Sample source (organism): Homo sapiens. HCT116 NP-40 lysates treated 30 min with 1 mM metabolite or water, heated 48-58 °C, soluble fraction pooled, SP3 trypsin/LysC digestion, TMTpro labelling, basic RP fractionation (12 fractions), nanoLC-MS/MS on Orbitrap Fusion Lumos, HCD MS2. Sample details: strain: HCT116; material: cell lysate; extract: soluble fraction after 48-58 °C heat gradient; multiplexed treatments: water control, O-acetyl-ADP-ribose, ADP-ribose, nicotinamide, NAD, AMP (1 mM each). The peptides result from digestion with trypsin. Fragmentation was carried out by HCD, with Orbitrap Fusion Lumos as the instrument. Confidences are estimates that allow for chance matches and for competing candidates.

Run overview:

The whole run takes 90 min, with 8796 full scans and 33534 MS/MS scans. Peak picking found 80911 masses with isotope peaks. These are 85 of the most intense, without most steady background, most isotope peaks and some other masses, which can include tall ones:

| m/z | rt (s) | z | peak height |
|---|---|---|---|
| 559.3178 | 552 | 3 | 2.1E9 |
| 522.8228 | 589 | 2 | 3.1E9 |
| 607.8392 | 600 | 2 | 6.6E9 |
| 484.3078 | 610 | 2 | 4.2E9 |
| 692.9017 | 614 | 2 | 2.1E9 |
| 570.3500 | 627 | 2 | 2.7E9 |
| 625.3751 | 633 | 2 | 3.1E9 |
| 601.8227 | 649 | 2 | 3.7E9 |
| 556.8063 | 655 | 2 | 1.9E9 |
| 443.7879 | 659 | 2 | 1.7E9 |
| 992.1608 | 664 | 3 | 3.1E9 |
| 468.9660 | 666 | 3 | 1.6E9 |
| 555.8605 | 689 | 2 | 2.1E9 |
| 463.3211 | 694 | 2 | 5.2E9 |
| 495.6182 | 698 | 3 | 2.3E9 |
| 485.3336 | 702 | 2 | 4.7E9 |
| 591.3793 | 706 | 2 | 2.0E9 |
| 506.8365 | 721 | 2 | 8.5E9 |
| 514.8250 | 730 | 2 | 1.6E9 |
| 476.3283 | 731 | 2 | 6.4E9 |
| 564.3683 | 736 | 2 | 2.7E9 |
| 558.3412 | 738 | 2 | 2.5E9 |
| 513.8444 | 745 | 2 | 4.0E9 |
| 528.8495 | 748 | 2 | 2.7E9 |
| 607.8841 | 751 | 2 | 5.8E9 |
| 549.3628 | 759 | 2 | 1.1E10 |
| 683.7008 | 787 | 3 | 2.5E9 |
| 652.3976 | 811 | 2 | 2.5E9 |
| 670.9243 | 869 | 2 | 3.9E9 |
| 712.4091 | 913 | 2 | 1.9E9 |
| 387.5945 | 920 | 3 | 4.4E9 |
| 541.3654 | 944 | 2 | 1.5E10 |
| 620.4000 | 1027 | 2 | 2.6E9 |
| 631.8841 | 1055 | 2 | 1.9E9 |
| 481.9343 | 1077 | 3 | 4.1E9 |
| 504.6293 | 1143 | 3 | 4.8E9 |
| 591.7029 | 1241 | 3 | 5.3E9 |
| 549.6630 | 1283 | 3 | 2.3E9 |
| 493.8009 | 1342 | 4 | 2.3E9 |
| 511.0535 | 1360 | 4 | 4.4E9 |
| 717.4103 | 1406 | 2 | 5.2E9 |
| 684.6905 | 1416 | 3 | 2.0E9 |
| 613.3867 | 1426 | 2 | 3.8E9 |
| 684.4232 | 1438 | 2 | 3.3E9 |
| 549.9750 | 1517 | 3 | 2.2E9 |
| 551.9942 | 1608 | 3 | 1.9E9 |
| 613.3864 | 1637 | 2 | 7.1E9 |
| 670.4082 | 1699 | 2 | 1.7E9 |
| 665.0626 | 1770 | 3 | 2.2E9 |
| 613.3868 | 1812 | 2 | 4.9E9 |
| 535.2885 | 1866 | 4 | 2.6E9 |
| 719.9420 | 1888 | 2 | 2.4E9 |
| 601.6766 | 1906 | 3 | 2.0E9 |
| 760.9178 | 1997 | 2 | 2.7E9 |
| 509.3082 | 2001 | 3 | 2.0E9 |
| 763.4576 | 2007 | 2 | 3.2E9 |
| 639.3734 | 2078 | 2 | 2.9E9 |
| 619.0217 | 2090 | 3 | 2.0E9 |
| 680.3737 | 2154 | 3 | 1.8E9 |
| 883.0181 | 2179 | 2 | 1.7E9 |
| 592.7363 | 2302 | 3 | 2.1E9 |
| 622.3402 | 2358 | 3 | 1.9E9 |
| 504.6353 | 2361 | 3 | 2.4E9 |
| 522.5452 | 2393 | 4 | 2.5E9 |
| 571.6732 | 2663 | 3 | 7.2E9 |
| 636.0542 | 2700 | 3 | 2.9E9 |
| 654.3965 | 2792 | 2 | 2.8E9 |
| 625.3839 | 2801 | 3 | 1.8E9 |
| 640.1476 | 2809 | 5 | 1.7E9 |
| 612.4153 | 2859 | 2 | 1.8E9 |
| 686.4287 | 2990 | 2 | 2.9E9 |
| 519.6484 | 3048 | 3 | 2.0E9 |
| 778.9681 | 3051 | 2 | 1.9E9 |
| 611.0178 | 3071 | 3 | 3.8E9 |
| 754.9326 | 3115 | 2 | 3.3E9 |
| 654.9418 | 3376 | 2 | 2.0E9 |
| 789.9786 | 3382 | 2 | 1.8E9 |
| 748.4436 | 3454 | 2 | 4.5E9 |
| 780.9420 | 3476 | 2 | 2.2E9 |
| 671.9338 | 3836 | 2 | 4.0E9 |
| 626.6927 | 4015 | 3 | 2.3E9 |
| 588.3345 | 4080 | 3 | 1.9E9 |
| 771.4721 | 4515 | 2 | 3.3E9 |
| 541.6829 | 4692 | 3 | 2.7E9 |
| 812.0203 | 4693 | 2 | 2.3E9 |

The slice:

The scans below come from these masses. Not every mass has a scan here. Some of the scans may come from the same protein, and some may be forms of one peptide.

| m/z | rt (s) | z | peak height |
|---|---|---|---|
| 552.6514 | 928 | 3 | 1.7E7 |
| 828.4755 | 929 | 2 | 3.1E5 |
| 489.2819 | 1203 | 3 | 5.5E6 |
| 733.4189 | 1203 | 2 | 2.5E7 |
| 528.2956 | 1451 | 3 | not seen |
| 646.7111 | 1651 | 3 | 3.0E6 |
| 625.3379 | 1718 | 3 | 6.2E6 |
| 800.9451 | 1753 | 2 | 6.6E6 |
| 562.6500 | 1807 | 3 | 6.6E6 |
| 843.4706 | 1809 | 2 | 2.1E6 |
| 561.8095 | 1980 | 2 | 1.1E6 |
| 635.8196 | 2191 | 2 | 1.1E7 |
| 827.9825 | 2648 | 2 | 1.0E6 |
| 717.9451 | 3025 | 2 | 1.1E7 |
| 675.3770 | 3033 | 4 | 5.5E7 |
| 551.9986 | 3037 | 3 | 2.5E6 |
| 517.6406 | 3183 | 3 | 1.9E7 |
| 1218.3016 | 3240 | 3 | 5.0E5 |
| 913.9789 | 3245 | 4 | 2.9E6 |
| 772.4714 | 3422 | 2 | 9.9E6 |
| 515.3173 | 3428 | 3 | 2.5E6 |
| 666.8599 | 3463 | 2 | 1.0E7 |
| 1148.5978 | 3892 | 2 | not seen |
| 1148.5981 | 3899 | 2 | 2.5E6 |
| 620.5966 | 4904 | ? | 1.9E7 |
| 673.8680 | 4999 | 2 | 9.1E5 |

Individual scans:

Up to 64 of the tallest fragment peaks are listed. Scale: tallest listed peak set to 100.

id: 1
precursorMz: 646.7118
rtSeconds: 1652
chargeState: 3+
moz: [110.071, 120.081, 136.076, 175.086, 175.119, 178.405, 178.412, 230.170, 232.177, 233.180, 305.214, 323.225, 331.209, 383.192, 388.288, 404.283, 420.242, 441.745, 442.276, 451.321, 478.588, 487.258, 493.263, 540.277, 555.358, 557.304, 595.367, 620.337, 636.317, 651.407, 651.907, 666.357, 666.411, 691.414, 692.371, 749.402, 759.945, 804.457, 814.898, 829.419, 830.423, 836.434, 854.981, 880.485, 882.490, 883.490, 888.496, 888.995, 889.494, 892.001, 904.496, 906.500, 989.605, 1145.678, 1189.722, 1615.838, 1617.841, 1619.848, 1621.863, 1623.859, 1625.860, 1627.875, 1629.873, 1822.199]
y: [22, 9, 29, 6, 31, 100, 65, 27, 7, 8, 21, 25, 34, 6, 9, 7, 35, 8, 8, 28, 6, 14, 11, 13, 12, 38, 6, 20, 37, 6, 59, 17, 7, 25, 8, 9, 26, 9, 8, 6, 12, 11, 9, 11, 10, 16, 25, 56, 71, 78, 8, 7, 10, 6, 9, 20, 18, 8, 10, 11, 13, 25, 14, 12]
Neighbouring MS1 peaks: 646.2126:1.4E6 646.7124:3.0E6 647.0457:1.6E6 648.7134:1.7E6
Suggested sequence: [+304.2071]-DTDISIK[+304.2071]PEGVR - 0.99
Protein: Reticulon-1 (RTN1, Q16799)
Fragment matches:
y1	175.119
intact tag	305.214
y3	331.209
int PEGV	383.192
b1	420.242
y5-NH3	540.277
y5	557.304
y8++	595.367
b3	636.317
y9++	651.907
b7++	691.414
b4	749.402
y11++	759.945
b9++	804.457
b5	836.434
y6	989.605
y8	1189.722

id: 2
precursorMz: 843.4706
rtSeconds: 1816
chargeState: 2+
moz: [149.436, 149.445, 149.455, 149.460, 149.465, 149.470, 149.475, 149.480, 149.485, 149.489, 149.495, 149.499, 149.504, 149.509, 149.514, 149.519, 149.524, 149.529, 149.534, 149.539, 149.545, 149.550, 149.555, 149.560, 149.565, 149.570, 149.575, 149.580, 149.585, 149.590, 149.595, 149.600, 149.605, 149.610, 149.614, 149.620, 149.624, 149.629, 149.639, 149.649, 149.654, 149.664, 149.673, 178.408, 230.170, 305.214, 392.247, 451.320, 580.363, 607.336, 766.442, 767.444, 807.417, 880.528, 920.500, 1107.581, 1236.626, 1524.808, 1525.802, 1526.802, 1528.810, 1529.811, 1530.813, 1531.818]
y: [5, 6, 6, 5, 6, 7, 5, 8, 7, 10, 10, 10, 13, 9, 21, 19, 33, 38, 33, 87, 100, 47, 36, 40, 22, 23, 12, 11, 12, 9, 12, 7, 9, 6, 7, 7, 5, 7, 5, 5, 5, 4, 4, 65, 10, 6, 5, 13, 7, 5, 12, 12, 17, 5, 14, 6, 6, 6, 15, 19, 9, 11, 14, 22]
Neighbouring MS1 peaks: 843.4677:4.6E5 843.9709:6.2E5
Suggested sequence: [+304.2071]-SQSAEIWEK[+304.2071] - 0.90
Protein: Arginine/serine-rich coiled-coil protein 2 (RSRC2, Q7L4I2)
Fragment matches:
intact tag	305.214
b1	392.247
y1	451.320
y2	580.363
b3	607.336
y3	766.442
b5	807.417
b6	920.500

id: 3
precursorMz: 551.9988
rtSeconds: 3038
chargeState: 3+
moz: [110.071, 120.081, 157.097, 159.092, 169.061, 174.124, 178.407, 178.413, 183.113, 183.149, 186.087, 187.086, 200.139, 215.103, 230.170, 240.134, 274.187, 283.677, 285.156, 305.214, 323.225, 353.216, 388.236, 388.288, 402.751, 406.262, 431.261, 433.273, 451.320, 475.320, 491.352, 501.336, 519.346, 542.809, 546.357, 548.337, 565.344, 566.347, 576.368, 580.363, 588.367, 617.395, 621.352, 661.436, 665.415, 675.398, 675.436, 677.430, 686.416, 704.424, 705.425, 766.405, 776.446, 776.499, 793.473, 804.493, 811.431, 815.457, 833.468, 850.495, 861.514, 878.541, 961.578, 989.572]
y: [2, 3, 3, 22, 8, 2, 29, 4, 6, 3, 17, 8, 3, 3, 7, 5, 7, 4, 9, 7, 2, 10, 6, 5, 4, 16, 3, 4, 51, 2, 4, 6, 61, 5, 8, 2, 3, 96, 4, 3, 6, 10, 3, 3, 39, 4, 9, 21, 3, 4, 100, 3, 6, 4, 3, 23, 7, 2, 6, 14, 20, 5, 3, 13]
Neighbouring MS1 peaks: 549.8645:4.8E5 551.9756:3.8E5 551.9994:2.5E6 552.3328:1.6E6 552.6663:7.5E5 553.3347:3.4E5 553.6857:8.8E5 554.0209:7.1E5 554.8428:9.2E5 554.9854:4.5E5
Suggested sequence: [+304.2071]-TLWVGQVDK[+304.2071] - 0.99
Protein: SR-related and CTD-associated factor 8 (SCAF8, Q9UPN6)
Fragment matches:
int VG	157.097
imm W	159.092
int GQ	186.087
int VD	215.103
y2++	283.677
int VGQ	285.156
intact tag	305.214
y4-H2O++	388.236
b1	406.262
y1	451.320
a2	491.352
b2-H2O	501.336
b2	519.346
y2-H2O	548.337
y2	566.347
y3	665.415
a3	677.430
b3	705.425
y4-NH3	776.446
a4	776.499
y4	793.473
b4	804.493
y5-NH3	833.468
y5	850.495
b5	861.514
a6	961.578
b6	989.572

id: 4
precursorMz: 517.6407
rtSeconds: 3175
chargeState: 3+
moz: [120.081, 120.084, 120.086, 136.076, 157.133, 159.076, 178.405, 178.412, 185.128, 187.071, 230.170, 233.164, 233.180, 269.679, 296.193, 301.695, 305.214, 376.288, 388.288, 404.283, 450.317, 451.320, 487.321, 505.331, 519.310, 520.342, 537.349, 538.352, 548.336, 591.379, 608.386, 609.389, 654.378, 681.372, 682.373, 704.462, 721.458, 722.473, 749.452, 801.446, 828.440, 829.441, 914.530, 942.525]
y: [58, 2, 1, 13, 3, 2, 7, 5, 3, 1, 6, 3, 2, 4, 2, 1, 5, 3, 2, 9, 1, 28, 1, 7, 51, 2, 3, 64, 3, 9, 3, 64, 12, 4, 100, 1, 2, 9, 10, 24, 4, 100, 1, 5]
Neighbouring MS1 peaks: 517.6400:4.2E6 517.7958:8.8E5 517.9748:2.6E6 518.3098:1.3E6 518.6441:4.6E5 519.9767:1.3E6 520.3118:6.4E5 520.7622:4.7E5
Suggested sequence: [+304.2071]-VDYFIASK[+304.2071] - 0.99
Protein: Translocation protein SEC62 (SEC62, Q99442)
Fragment matches:
imm F	120.081
imm Y	136.076
int IA-CO	157.133
int AS	159.076
int IA	185.128
y2++	269.679
y3-H2O++	296.193
intact tag	305.214
a1	376.288
b1	404.283
y1	451.320
b2	519.310
y2-H2O	520.342
y2	538.352
y3-H2O	591.379
y3	609.389
a3	654.378
b3	682.373
y4-H2O	704.462
y4	722.473
a4	801.446
b4	829.441
a5	914.530
b5	942.525

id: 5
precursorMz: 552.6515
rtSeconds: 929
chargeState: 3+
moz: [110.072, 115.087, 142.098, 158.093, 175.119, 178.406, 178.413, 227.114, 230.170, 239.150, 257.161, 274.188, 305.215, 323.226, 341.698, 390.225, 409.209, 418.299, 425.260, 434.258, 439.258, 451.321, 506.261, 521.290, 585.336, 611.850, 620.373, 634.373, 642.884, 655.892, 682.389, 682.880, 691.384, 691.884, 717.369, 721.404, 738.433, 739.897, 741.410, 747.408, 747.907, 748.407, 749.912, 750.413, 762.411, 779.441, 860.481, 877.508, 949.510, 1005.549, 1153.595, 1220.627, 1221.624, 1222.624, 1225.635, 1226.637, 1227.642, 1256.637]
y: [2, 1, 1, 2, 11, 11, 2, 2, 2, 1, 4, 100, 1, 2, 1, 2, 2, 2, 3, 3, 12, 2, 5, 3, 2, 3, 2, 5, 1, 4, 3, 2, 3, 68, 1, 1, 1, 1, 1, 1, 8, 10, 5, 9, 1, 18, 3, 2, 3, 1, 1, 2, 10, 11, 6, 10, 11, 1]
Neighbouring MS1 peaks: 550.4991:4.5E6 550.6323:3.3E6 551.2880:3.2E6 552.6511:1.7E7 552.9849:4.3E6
Suggested sequence: [+304.2071]-ESISRPPPVDVR - 0.99
Protein: SR-related and CTD-associated factor 8 (SCAF8, Q9UPN6)
Fragment matches:
y1-NH3	158.093
y1	175.119
y2-NH3	257.161
y2	274.188
intact tag	305.215
y6++	341.698
y7++	390.225
int PPVD	409.209
b1	434.258
b5++	439.258
int PPPVD	506.261
b2	521.290
y5	585.336
y11++	611.850
b3	634.373
y6	682.389
b10-H2O++	682.880
b10++	691.884
b4	721.404
y7-NH3	762.411
y7	779.441
b5-NH3	860.481
b5	877.508
y9-NH3	1005.549

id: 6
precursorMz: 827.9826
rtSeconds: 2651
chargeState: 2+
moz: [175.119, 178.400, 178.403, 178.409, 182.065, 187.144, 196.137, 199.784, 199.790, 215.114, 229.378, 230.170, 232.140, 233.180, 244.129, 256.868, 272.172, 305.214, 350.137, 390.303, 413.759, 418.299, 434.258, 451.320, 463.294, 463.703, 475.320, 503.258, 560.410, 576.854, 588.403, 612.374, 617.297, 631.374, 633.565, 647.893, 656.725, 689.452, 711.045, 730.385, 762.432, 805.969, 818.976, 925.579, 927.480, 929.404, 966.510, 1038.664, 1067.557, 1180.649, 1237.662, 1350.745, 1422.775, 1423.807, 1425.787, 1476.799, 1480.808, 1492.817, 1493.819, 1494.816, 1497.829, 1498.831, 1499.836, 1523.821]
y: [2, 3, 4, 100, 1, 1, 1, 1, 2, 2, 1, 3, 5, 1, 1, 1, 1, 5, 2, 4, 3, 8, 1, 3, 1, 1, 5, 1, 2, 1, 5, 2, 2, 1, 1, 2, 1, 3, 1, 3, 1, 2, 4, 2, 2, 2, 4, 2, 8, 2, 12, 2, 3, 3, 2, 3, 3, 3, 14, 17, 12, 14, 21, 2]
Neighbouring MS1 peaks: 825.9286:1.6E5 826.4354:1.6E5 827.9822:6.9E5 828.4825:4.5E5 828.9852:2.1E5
Suggested sequence: [+304.2071]-LGITHVLNAAEGR - 0.99
Protein: Dual specificity protein phosphatase 3 (DUSP3, P51452)
Fragment matches:
y1	175.119
y2-NH3	215.114
y2	232.140
intact tag	305.214
a1	390.303
b1	418.299
b6++	463.294
b2	475.320
y5	503.258
a3	560.410
b8++	576.854
b3	588.403
b9++	612.374
y6	617.297
b10++	647.893
b4	689.452
y7	730.385
precursor-H2O++	818.976
b6	925.579
y9	966.510
b7	1038.664
y10	1067.557
y11	1180.649
y12	1237.662

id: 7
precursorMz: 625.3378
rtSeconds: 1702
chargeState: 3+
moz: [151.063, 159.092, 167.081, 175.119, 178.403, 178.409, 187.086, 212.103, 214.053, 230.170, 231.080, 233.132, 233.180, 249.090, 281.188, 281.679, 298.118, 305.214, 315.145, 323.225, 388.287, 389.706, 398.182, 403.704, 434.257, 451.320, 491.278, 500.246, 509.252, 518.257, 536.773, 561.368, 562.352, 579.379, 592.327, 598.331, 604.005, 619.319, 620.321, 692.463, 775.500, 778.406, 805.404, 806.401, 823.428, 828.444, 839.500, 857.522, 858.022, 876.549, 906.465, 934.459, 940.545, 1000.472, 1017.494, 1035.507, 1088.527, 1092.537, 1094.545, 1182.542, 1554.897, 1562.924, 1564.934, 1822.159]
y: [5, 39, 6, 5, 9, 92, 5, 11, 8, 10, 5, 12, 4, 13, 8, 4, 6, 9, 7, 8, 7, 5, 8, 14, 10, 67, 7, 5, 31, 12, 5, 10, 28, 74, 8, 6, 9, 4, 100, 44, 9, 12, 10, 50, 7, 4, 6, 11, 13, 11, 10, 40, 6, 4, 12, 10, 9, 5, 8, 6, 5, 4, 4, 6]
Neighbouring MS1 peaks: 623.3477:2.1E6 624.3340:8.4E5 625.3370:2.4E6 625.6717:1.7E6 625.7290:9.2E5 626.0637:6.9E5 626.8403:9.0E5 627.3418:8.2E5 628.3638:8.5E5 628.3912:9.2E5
Suggested sequence: [+304.2071]-EGEWQTM[+15.9949]IQK[+304.2071] - 0.99
Protein: Ran-binding protein 9 (RANBP9, Q96S59)
Fragment matches:
imm W	159.092
int TM[+15.9949]-H2O	231.080
int TM[+15.9949]	249.090
y2-NH3++	281.679
intact tag	305.214
int WQ	315.145
b1	434.257
y1	451.320
b2	491.278
y2-H2O	561.368
y2-NH3	562.352
y2	579.379
a3	592.327
precursor-CH4SO+++	604.005
b3	620.321
y3	692.463
y4-CH4SO	775.500
a4	778.406
b4	806.401
y4	839.500
y5-CH4SO	876.549
a5	906.465
b5	934.459
y5	940.545
b6-H2O	1017.494
b6	1035.507
b7	1182.542

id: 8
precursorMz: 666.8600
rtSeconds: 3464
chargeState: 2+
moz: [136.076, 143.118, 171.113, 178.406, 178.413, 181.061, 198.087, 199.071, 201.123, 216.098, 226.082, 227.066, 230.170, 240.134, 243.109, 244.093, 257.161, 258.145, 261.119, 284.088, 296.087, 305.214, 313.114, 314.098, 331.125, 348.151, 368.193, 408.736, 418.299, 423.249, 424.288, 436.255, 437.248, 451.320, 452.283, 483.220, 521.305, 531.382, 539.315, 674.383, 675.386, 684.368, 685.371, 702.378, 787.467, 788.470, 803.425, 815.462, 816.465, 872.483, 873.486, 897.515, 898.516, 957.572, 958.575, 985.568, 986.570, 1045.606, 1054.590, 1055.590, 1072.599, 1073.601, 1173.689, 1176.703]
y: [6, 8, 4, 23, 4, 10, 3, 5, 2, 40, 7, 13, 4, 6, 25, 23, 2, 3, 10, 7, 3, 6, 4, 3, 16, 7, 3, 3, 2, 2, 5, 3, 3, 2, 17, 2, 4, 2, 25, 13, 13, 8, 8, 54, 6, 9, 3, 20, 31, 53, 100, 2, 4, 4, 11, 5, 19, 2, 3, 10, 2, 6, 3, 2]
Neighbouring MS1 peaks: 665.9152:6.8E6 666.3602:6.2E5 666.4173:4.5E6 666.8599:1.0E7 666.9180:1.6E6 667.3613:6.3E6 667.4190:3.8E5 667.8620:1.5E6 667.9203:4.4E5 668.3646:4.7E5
Suggested sequence: [+304.2071]-FSYIGLSQN - 0.99
Protein: Ran-binding protein 9 (RANBP9, Q96S59)
Fragment matches:
imm Y	136.076
int GLS-H2O	240.134
y2-H2O	243.109
y2-NH3	244.093
int GLS	258.145
y2	261.119
intact tag	305.214
y3-NH3	331.125
y3	348.151
a1	424.288
b1	452.283
b2-H2O	521.305
b2	539.315
a3	674.383
b3-H2O	684.368
b3	702.378
a4	787.467
b4	815.462
b5	872.483
a6	957.572
b6	985.568
b7-H2O	1054.590
b7	1072.599

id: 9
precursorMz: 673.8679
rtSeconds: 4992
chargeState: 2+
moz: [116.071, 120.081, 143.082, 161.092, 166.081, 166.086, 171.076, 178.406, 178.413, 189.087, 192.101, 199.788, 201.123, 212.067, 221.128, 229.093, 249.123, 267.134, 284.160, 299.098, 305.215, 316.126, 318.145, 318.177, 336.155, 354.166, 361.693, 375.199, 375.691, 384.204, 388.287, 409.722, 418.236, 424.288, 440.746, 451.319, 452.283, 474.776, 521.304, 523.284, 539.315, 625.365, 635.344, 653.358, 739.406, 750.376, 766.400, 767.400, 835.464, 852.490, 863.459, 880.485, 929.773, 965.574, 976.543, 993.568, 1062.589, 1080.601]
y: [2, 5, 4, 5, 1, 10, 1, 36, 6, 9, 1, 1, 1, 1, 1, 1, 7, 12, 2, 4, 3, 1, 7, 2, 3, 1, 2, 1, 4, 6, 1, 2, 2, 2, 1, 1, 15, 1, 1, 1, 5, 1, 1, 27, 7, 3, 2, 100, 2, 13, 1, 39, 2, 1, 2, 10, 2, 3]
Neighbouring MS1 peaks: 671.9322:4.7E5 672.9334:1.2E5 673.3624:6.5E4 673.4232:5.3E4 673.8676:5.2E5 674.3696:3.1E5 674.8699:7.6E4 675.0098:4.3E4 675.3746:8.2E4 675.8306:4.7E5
Suggested sequence: [+304.2071]-FSNNIISTF - 0.99
Protein: SR-related and CTD-associated factor 8 (SCAF8, Q9UPN6)
Fragment matches:
imm F	120.081
int ST-CO	161.092
y1	166.086
int ST-H2O	171.076
int ST	189.087
int IS	201.123
int NN	229.093
y2-H2O	249.123
y2	267.134
intact tag	305.215
int SNN	316.126
y3-H2O	336.155
y3	354.166
a1	424.288
b1	452.283
b2-H2O	521.304
b2	539.315
a3	625.365
b3-H2O	635.344
b3	653.358
a4	739.406
b4-NH3	750.376
b4	767.400
a5	852.490
b5-NH3	863.459
b5	880.485
a6	965.574
b6-NH3	976.543
b6	993.568
b7-H2O	1062.589
b7	1080.601

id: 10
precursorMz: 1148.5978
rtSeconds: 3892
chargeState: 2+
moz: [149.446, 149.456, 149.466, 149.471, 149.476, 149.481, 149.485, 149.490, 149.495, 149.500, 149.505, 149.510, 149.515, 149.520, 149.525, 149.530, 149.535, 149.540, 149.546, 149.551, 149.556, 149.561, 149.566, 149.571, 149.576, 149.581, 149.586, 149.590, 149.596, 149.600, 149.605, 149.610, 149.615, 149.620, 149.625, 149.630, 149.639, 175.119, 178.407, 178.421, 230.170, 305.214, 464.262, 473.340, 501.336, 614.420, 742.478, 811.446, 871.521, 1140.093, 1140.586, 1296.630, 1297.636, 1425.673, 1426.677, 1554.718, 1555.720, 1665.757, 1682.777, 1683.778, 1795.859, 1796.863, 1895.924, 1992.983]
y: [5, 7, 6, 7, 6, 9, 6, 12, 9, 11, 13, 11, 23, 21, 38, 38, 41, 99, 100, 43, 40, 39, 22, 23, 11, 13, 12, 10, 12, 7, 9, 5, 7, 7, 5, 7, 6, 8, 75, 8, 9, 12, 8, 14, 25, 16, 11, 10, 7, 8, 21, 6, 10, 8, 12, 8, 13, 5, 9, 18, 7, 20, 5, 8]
Suggested sequence: [+304.2071]-PVLQEENNQESFIAFAR - 0.90
Protein: Elongation factor-like GTPase 1 (EFL1, Q7Z2Z2)
Fragment matches:
y1	175.119
intact tag	305.214
y4	464.262
a2	473.340
b2	501.336
b3	614.420
b4	742.478
y7	811.446
b5	871.521
precursor-NH3++	1140.093
y11	1296.630
y12	1425.673
y12 M+1	1426.677
y13	1554.718
y13 M+1	1555.720
y14-NH3	1665.757
y14	1682.777
y15	1795.859

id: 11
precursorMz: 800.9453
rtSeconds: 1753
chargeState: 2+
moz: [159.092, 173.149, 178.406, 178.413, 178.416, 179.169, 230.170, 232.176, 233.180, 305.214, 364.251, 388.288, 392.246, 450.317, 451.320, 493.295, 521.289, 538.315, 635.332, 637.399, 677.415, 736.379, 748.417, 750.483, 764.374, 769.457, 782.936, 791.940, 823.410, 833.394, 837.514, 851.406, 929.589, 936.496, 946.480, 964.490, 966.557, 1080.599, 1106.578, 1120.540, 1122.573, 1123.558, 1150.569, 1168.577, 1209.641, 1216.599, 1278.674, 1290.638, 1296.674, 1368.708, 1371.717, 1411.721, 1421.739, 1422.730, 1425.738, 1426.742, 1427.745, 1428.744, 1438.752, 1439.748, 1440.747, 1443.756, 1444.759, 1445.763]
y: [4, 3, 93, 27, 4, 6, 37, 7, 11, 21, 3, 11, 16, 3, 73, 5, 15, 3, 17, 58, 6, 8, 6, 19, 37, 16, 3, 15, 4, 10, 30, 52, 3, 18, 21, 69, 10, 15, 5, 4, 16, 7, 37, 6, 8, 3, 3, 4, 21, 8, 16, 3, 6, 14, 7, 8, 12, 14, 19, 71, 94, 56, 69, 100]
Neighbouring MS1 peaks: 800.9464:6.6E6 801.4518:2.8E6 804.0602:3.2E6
Suggested sequence: [+304.2071]-SENESLWK[+304.2071] - 0.99
Protein: Heat shock factor protein 2 (HSF2, Q03933)
Fragment matches:
imm W	159.092
intact tag	305.214
a1	364.251
b1	392.246
y1	451.320
a2	493.295
b2	521.289
b3	635.332
y2	637.399
a4	736.379
y3	750.483
b4	764.374
precursor-H2O++	791.940
a5	823.410
b5-H2O	833.394
y4	837.514
b5	851.406
a6	936.496
b6-H2O	946.480
b6	964.490
y5	966.557
y6	1080.599
a7	1122.573
b7	1150.569
y7	1209.641

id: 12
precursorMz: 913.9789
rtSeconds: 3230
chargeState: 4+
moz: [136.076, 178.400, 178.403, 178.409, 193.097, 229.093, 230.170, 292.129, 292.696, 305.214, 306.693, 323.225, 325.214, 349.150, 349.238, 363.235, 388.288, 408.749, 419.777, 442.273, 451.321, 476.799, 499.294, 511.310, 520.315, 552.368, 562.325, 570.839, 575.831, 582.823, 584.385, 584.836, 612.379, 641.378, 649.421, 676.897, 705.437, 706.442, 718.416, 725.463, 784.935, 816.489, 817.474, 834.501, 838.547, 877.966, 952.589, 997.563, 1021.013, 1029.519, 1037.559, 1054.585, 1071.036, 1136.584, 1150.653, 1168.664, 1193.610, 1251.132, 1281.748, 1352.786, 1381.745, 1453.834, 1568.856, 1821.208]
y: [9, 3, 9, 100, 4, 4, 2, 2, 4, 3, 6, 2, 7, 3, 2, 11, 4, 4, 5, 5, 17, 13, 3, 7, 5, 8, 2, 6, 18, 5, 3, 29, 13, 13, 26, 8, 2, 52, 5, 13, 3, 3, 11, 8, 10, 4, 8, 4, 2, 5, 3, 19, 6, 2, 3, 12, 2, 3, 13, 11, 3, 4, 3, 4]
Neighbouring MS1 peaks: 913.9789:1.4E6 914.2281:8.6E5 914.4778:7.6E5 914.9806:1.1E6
Suggested sequence: [+304.2071]-HGIILNSEIATN[+0.9840]GETSDTLNNVGYQGPTK[+304.2071] - 0.99
Protein: Leucine-rich repeat flightless-interacting protein 1 (LRRFIP1, Q32MZ4)
Fragment matches:
imm Y	136.076
int NN	229.093
int YQ	292.129
intact tag	305.214
b3++	306.693
y3++	325.214
int GYQ	349.150
b4++	363.235
y5-H2O++	408.749
b5++	419.777
b1	442.273
y1	451.321
b6++	476.799
b2	499.294
b7-H2O++	511.310
b7++	520.315
y2	552.368
b8-H2O++	575.831
a3	584.385
b8++	584.836
b3	612.379
b9++	641.378
y3	649.421
b10++	676.897
y4	706.442
b11-H2O++	718.416
b4	725.463
b12++	784.935
y5-H2O	816.489
y5-NH3	817.474
y5	834.501
b5	838.547
b14++	877.966
b6	952.589
y6	997.563
b17-NH3++	1021.013
b17++	1029.519
y7-NH3	1037.559
y7	1054.585
b18-H2O++	1071.036
b19++	1136.584
b8-H2O	1150.653
b8	1168.664
b20++	1193.610
b9	1281.748
b10	1352.786
y10	1381.745
b11	1453.834
b12	1568.856

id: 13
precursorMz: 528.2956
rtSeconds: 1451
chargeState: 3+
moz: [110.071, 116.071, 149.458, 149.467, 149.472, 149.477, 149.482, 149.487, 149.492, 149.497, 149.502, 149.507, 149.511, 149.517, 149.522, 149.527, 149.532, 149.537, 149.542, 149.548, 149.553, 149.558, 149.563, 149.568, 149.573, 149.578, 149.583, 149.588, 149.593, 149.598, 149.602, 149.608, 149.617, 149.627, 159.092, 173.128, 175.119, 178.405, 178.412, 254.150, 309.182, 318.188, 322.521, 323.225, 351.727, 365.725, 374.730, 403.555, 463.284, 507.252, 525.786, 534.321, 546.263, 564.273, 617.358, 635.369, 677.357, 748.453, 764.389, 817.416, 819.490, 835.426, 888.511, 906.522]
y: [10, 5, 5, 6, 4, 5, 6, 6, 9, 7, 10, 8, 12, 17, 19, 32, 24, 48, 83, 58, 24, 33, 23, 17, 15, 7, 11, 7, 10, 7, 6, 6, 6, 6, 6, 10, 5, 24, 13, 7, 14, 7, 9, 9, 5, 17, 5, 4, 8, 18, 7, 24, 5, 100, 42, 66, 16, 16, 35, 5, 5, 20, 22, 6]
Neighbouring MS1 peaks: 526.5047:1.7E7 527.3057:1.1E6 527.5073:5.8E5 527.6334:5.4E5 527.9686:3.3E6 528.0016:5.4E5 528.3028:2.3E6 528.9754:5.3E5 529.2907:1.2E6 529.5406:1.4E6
Suggested sequence: [+304.2071]-SAATLASLGGTSSR - 0.99
Protein: Leucine-rich repeat flightless-interacting protein 1 (LRRFIP1, Q32MZ4)
Fragment matches:
y1	175.119
b2	463.284
y5	507.252
b3	534.321
y6-H2O	546.263
y6	564.273
b4-H2O	617.358
b4	635.369
y7	677.357
b5	748.453
y8	764.389
y9-H2O	817.416
b6	819.490
y9	835.426
b7-H2O	888.511
b7	906.522

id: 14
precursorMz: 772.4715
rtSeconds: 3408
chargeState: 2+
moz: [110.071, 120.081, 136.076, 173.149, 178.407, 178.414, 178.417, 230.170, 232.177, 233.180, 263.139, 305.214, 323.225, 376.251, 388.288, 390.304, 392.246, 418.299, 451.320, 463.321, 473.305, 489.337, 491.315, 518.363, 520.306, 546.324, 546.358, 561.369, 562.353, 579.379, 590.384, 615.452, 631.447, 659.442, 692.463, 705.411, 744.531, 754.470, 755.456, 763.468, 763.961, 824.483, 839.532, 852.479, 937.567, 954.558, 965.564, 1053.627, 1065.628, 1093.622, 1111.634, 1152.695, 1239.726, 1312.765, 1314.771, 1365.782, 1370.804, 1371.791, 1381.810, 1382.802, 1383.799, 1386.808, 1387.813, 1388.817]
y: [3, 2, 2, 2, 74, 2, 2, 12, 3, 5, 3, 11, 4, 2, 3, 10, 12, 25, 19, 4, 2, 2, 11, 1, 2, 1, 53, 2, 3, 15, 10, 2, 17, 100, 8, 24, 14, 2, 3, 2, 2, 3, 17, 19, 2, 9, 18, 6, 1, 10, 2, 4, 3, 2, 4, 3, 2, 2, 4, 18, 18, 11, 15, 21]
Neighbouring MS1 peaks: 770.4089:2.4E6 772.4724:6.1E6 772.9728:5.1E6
Suggested sequence: [+304.2071]-SVVDFIQK[+304.2071] - 0.99
Protein: Carboxypeptidase A4 (CPA4, Q9UI42)
Fragment matches:
imm F	120.081
intact tag	305.214
b1	392.246
y1	451.320
a2	463.321
b2-H2O	473.305
b2	491.315
y2-H2O	561.369
y2-NH3	562.353
y2	579.379
b3	590.384
y3	692.463
b4	705.411
precursor-H2O++	763.468
precursor-NH3++	763.961
a5	824.483
y4	839.532
b5	852.479
a6	937.567
y5	954.558
b6	965.564
y6	1053.627
a7	1065.628
b7	1093.622
y7	1152.695

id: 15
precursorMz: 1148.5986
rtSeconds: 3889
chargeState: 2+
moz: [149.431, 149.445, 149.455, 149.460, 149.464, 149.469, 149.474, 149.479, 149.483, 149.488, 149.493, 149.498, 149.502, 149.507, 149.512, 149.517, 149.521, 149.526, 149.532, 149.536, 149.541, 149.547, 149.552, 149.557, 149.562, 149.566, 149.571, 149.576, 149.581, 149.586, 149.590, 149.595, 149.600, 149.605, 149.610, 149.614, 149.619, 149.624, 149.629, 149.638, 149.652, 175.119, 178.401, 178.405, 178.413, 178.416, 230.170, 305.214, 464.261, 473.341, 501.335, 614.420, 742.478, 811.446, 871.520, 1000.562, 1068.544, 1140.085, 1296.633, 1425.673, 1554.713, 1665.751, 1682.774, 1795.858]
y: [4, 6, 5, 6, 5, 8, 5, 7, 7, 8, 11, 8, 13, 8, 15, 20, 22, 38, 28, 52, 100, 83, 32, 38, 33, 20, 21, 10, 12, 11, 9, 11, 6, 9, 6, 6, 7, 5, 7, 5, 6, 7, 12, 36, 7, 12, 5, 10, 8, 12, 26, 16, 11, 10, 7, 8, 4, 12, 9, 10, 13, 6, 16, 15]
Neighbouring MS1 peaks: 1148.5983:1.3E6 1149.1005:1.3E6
Same precursor as scan 10 and at about the same time. Shared peaks include that scan's y1, y4, y7, y11, y12, y13, y14 and y15.
Suggested sequence: [+304.2071]-PVLQEENNQESFIAFAR - 0.99
Protein: Elongation factor-like GTPase 1 (EFL1, Q7Z2Z2)
Fragment matches:
y1	175.119
intact tag	305.214
y4	464.261
a2	473.341
b2	501.335
b3	614.420
b4	742.478
y7	811.446
b5	871.520
b6	1000.562
y9	1068.544
precursor-NH3++	1140.085
y11	1296.633
y12	1425.673
y13	1554.713
y14-NH3	1665.751
y14	1682.774
y15	1795.858

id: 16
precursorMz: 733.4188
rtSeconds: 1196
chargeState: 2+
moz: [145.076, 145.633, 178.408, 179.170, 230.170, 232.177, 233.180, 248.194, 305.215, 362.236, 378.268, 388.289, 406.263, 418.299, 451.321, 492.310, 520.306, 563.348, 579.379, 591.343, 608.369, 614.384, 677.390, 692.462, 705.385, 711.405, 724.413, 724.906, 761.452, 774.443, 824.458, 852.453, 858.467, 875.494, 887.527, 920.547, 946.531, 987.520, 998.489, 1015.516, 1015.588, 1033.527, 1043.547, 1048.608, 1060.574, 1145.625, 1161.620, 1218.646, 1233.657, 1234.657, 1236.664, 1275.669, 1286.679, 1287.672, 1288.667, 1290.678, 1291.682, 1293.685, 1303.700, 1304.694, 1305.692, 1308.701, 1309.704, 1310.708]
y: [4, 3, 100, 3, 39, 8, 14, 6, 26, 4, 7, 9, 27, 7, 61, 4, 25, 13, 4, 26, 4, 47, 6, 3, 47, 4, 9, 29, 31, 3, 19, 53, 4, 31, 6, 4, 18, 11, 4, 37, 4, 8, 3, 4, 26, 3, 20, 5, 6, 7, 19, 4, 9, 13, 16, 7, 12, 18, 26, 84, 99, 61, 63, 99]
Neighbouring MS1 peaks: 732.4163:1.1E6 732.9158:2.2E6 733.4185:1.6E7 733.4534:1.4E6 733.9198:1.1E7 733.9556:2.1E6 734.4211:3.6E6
Suggested sequence: [+304.2071]-TNANFYK[+304.2071] - 0.99
Protein: Dual specificity protein phosphatase 3 (DUSP3, P51452)
Fragment matches:
intact tag	305.215
a1	378.268
b1	406.263
y1	451.321
a2	492.310
b2	520.306
a3	563.348
b3	591.343
y2	614.384
a4	677.390
b4	705.385
precursor-H2O++	724.413
precursor-NH3++	724.906
y3	761.452
a5	824.458
b5	852.453
y4-NH3	858.467
y4	875.494
y5	946.531
a6	987.520
b6-NH3	998.489
b6	1015.516
y6-NH3	1043.547
y6	1060.574

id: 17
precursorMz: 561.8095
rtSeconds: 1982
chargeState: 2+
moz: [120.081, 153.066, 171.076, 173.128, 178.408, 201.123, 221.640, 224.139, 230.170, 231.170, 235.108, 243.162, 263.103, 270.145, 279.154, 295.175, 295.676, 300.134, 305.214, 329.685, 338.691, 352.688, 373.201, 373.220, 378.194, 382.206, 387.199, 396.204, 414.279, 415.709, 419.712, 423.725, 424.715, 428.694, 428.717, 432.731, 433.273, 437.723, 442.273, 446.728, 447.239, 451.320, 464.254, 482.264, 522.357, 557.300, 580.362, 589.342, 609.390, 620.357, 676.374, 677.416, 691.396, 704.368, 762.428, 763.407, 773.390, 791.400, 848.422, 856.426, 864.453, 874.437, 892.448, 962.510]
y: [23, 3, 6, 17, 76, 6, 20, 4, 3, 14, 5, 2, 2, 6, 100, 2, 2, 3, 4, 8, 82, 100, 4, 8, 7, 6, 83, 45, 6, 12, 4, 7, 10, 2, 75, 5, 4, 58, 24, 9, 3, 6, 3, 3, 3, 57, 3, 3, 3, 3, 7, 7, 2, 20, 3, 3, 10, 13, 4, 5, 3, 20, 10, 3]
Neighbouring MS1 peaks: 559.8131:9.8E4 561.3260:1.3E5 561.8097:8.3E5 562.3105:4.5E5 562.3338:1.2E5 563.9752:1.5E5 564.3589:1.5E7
Suggested sequence: [+304.2071]-HDFSTVL - 0.95
Protein: Exocyst complex component 7 (EXOC7, Q9UPT5)
Fragment matches:
imm F	120.081
y2	231.170
intact tag	305.214
b4-H2O++	387.199
b4++	396.204
a1	414.279
b5-H2O++	437.723
b1	442.273
b5++	446.728
b2	557.300
a3	676.374
b3	704.368
a4	763.407
b4-H2O	773.390
b4	791.400
a5	864.453
b5-H2O	874.437
b5	892.448

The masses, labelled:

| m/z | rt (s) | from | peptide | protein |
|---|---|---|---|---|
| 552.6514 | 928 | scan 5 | [+304.2071]-ESISRPPPVDVR | SCAF8 |
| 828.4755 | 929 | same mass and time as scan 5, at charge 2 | [+304.2071]-ESISRPPPVDVR | SCAF8 |
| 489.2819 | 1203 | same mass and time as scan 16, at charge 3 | [+304.2071]-TNANFYK[+304.2071] | DUSP3 |
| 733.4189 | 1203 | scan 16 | [+304.2071]-TNANFYK[+304.2071] | DUSP3 |
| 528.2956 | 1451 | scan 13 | [+304.2071]-SAATLASLGGTSSR | LRRFIP1 |
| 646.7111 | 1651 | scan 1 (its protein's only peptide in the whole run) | [+304.2071]-DTDISIK[+304.2071]PEGVR | RTN1 (rests on one peptide) |
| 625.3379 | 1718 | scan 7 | [+304.2071]-EGEWQTM[+15.9949]IQK[+304.2071] | RANBP9 |
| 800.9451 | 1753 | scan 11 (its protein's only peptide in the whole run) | [+304.2071]-SENESLWK[+304.2071] | HSF2 (rests on one peptide) |
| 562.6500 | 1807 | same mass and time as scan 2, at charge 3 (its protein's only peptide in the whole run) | [+304.2071]-SQSAEIWEK[+304.2071] | RSRC2 (rests on one peptide) |
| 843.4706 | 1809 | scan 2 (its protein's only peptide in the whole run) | [+304.2071]-SQSAEIWEK[+304.2071] | RSRC2 (rests on one peptide) |
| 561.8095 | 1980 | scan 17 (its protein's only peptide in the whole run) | [+304.2071]-HDFSTVL | EXOC7 (rests on one peptide) |
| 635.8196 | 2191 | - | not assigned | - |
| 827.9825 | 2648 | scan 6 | [+304.2071]-LGITHVLNAAEGR | DUSP3 |
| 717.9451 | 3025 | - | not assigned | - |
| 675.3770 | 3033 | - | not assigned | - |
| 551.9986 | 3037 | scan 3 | [+304.2071]-TLWVGQVDK[+304.2071] | SCAF8 |
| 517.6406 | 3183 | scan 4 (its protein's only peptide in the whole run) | [+304.2071]-VDYFIASK[+304.2071] | SEC62 (rests on one peptide) |
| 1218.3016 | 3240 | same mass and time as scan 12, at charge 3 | [+304.2071]-HGIILNSEIATN[+0.9840]GETSDTLNNVGYQGPTK[+304.2071] | LRRFIP1 |
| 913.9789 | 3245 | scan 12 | [+304.2071]-HGIILNSEIATN[+0.9840]GETSDTLNNVGYQGPTK[+304.2071] | LRRFIP1 |
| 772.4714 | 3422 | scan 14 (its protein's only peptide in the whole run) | [+304.2071]-SVVDFIQK[+304.2071] | CPA4 (rests on one peptide) |
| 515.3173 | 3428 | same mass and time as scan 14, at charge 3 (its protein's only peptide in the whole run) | [+304.2071]-SVVDFIQK[+304.2071] | CPA4 (rests on one peptide) |
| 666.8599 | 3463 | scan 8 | [+304.2071]-FSYIGLSQN | RANBP9 |
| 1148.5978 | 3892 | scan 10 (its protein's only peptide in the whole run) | [+304.2071]-PVLQEENNQESFIAFAR | EFL1 (rests on one peptide) |
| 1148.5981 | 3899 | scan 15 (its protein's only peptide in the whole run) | [+304.2071]-PVLQEENNQESFIAFAR | EFL1 (rests on one peptide) |
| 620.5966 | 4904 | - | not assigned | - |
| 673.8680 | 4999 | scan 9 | [+304.2071]-FSNNIISTF | SCAF8 |

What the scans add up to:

- Scans 3, 5 and 9: 3 peptides of SR-related and CTD-associated factor 8 (SCAF8, Q9UPN6). These scans cover residues 88-96, 478-486 and 1025-1036 of its 1271 residues.
- Scans 6 and 16: 2 peptides of Dual specificity protein phosphatase 3 (DUSP3, P51452). These scans cover residues 54-66 and 73-79 of its 185 residues.
- Scans 7 and 8: 2 peptides of Ran-binding protein 9 (RANBP9, Q96S59). These scans cover residues 175-183 and 362-371 of its 729 residues.
- Scans 12 and 13: 2 peptides of Leucine-rich repeat flightless-interacting protein 1 (LRRFIP1, Q32MZ4). These scans cover residues 104-117 and 251-279 of its 808 residues.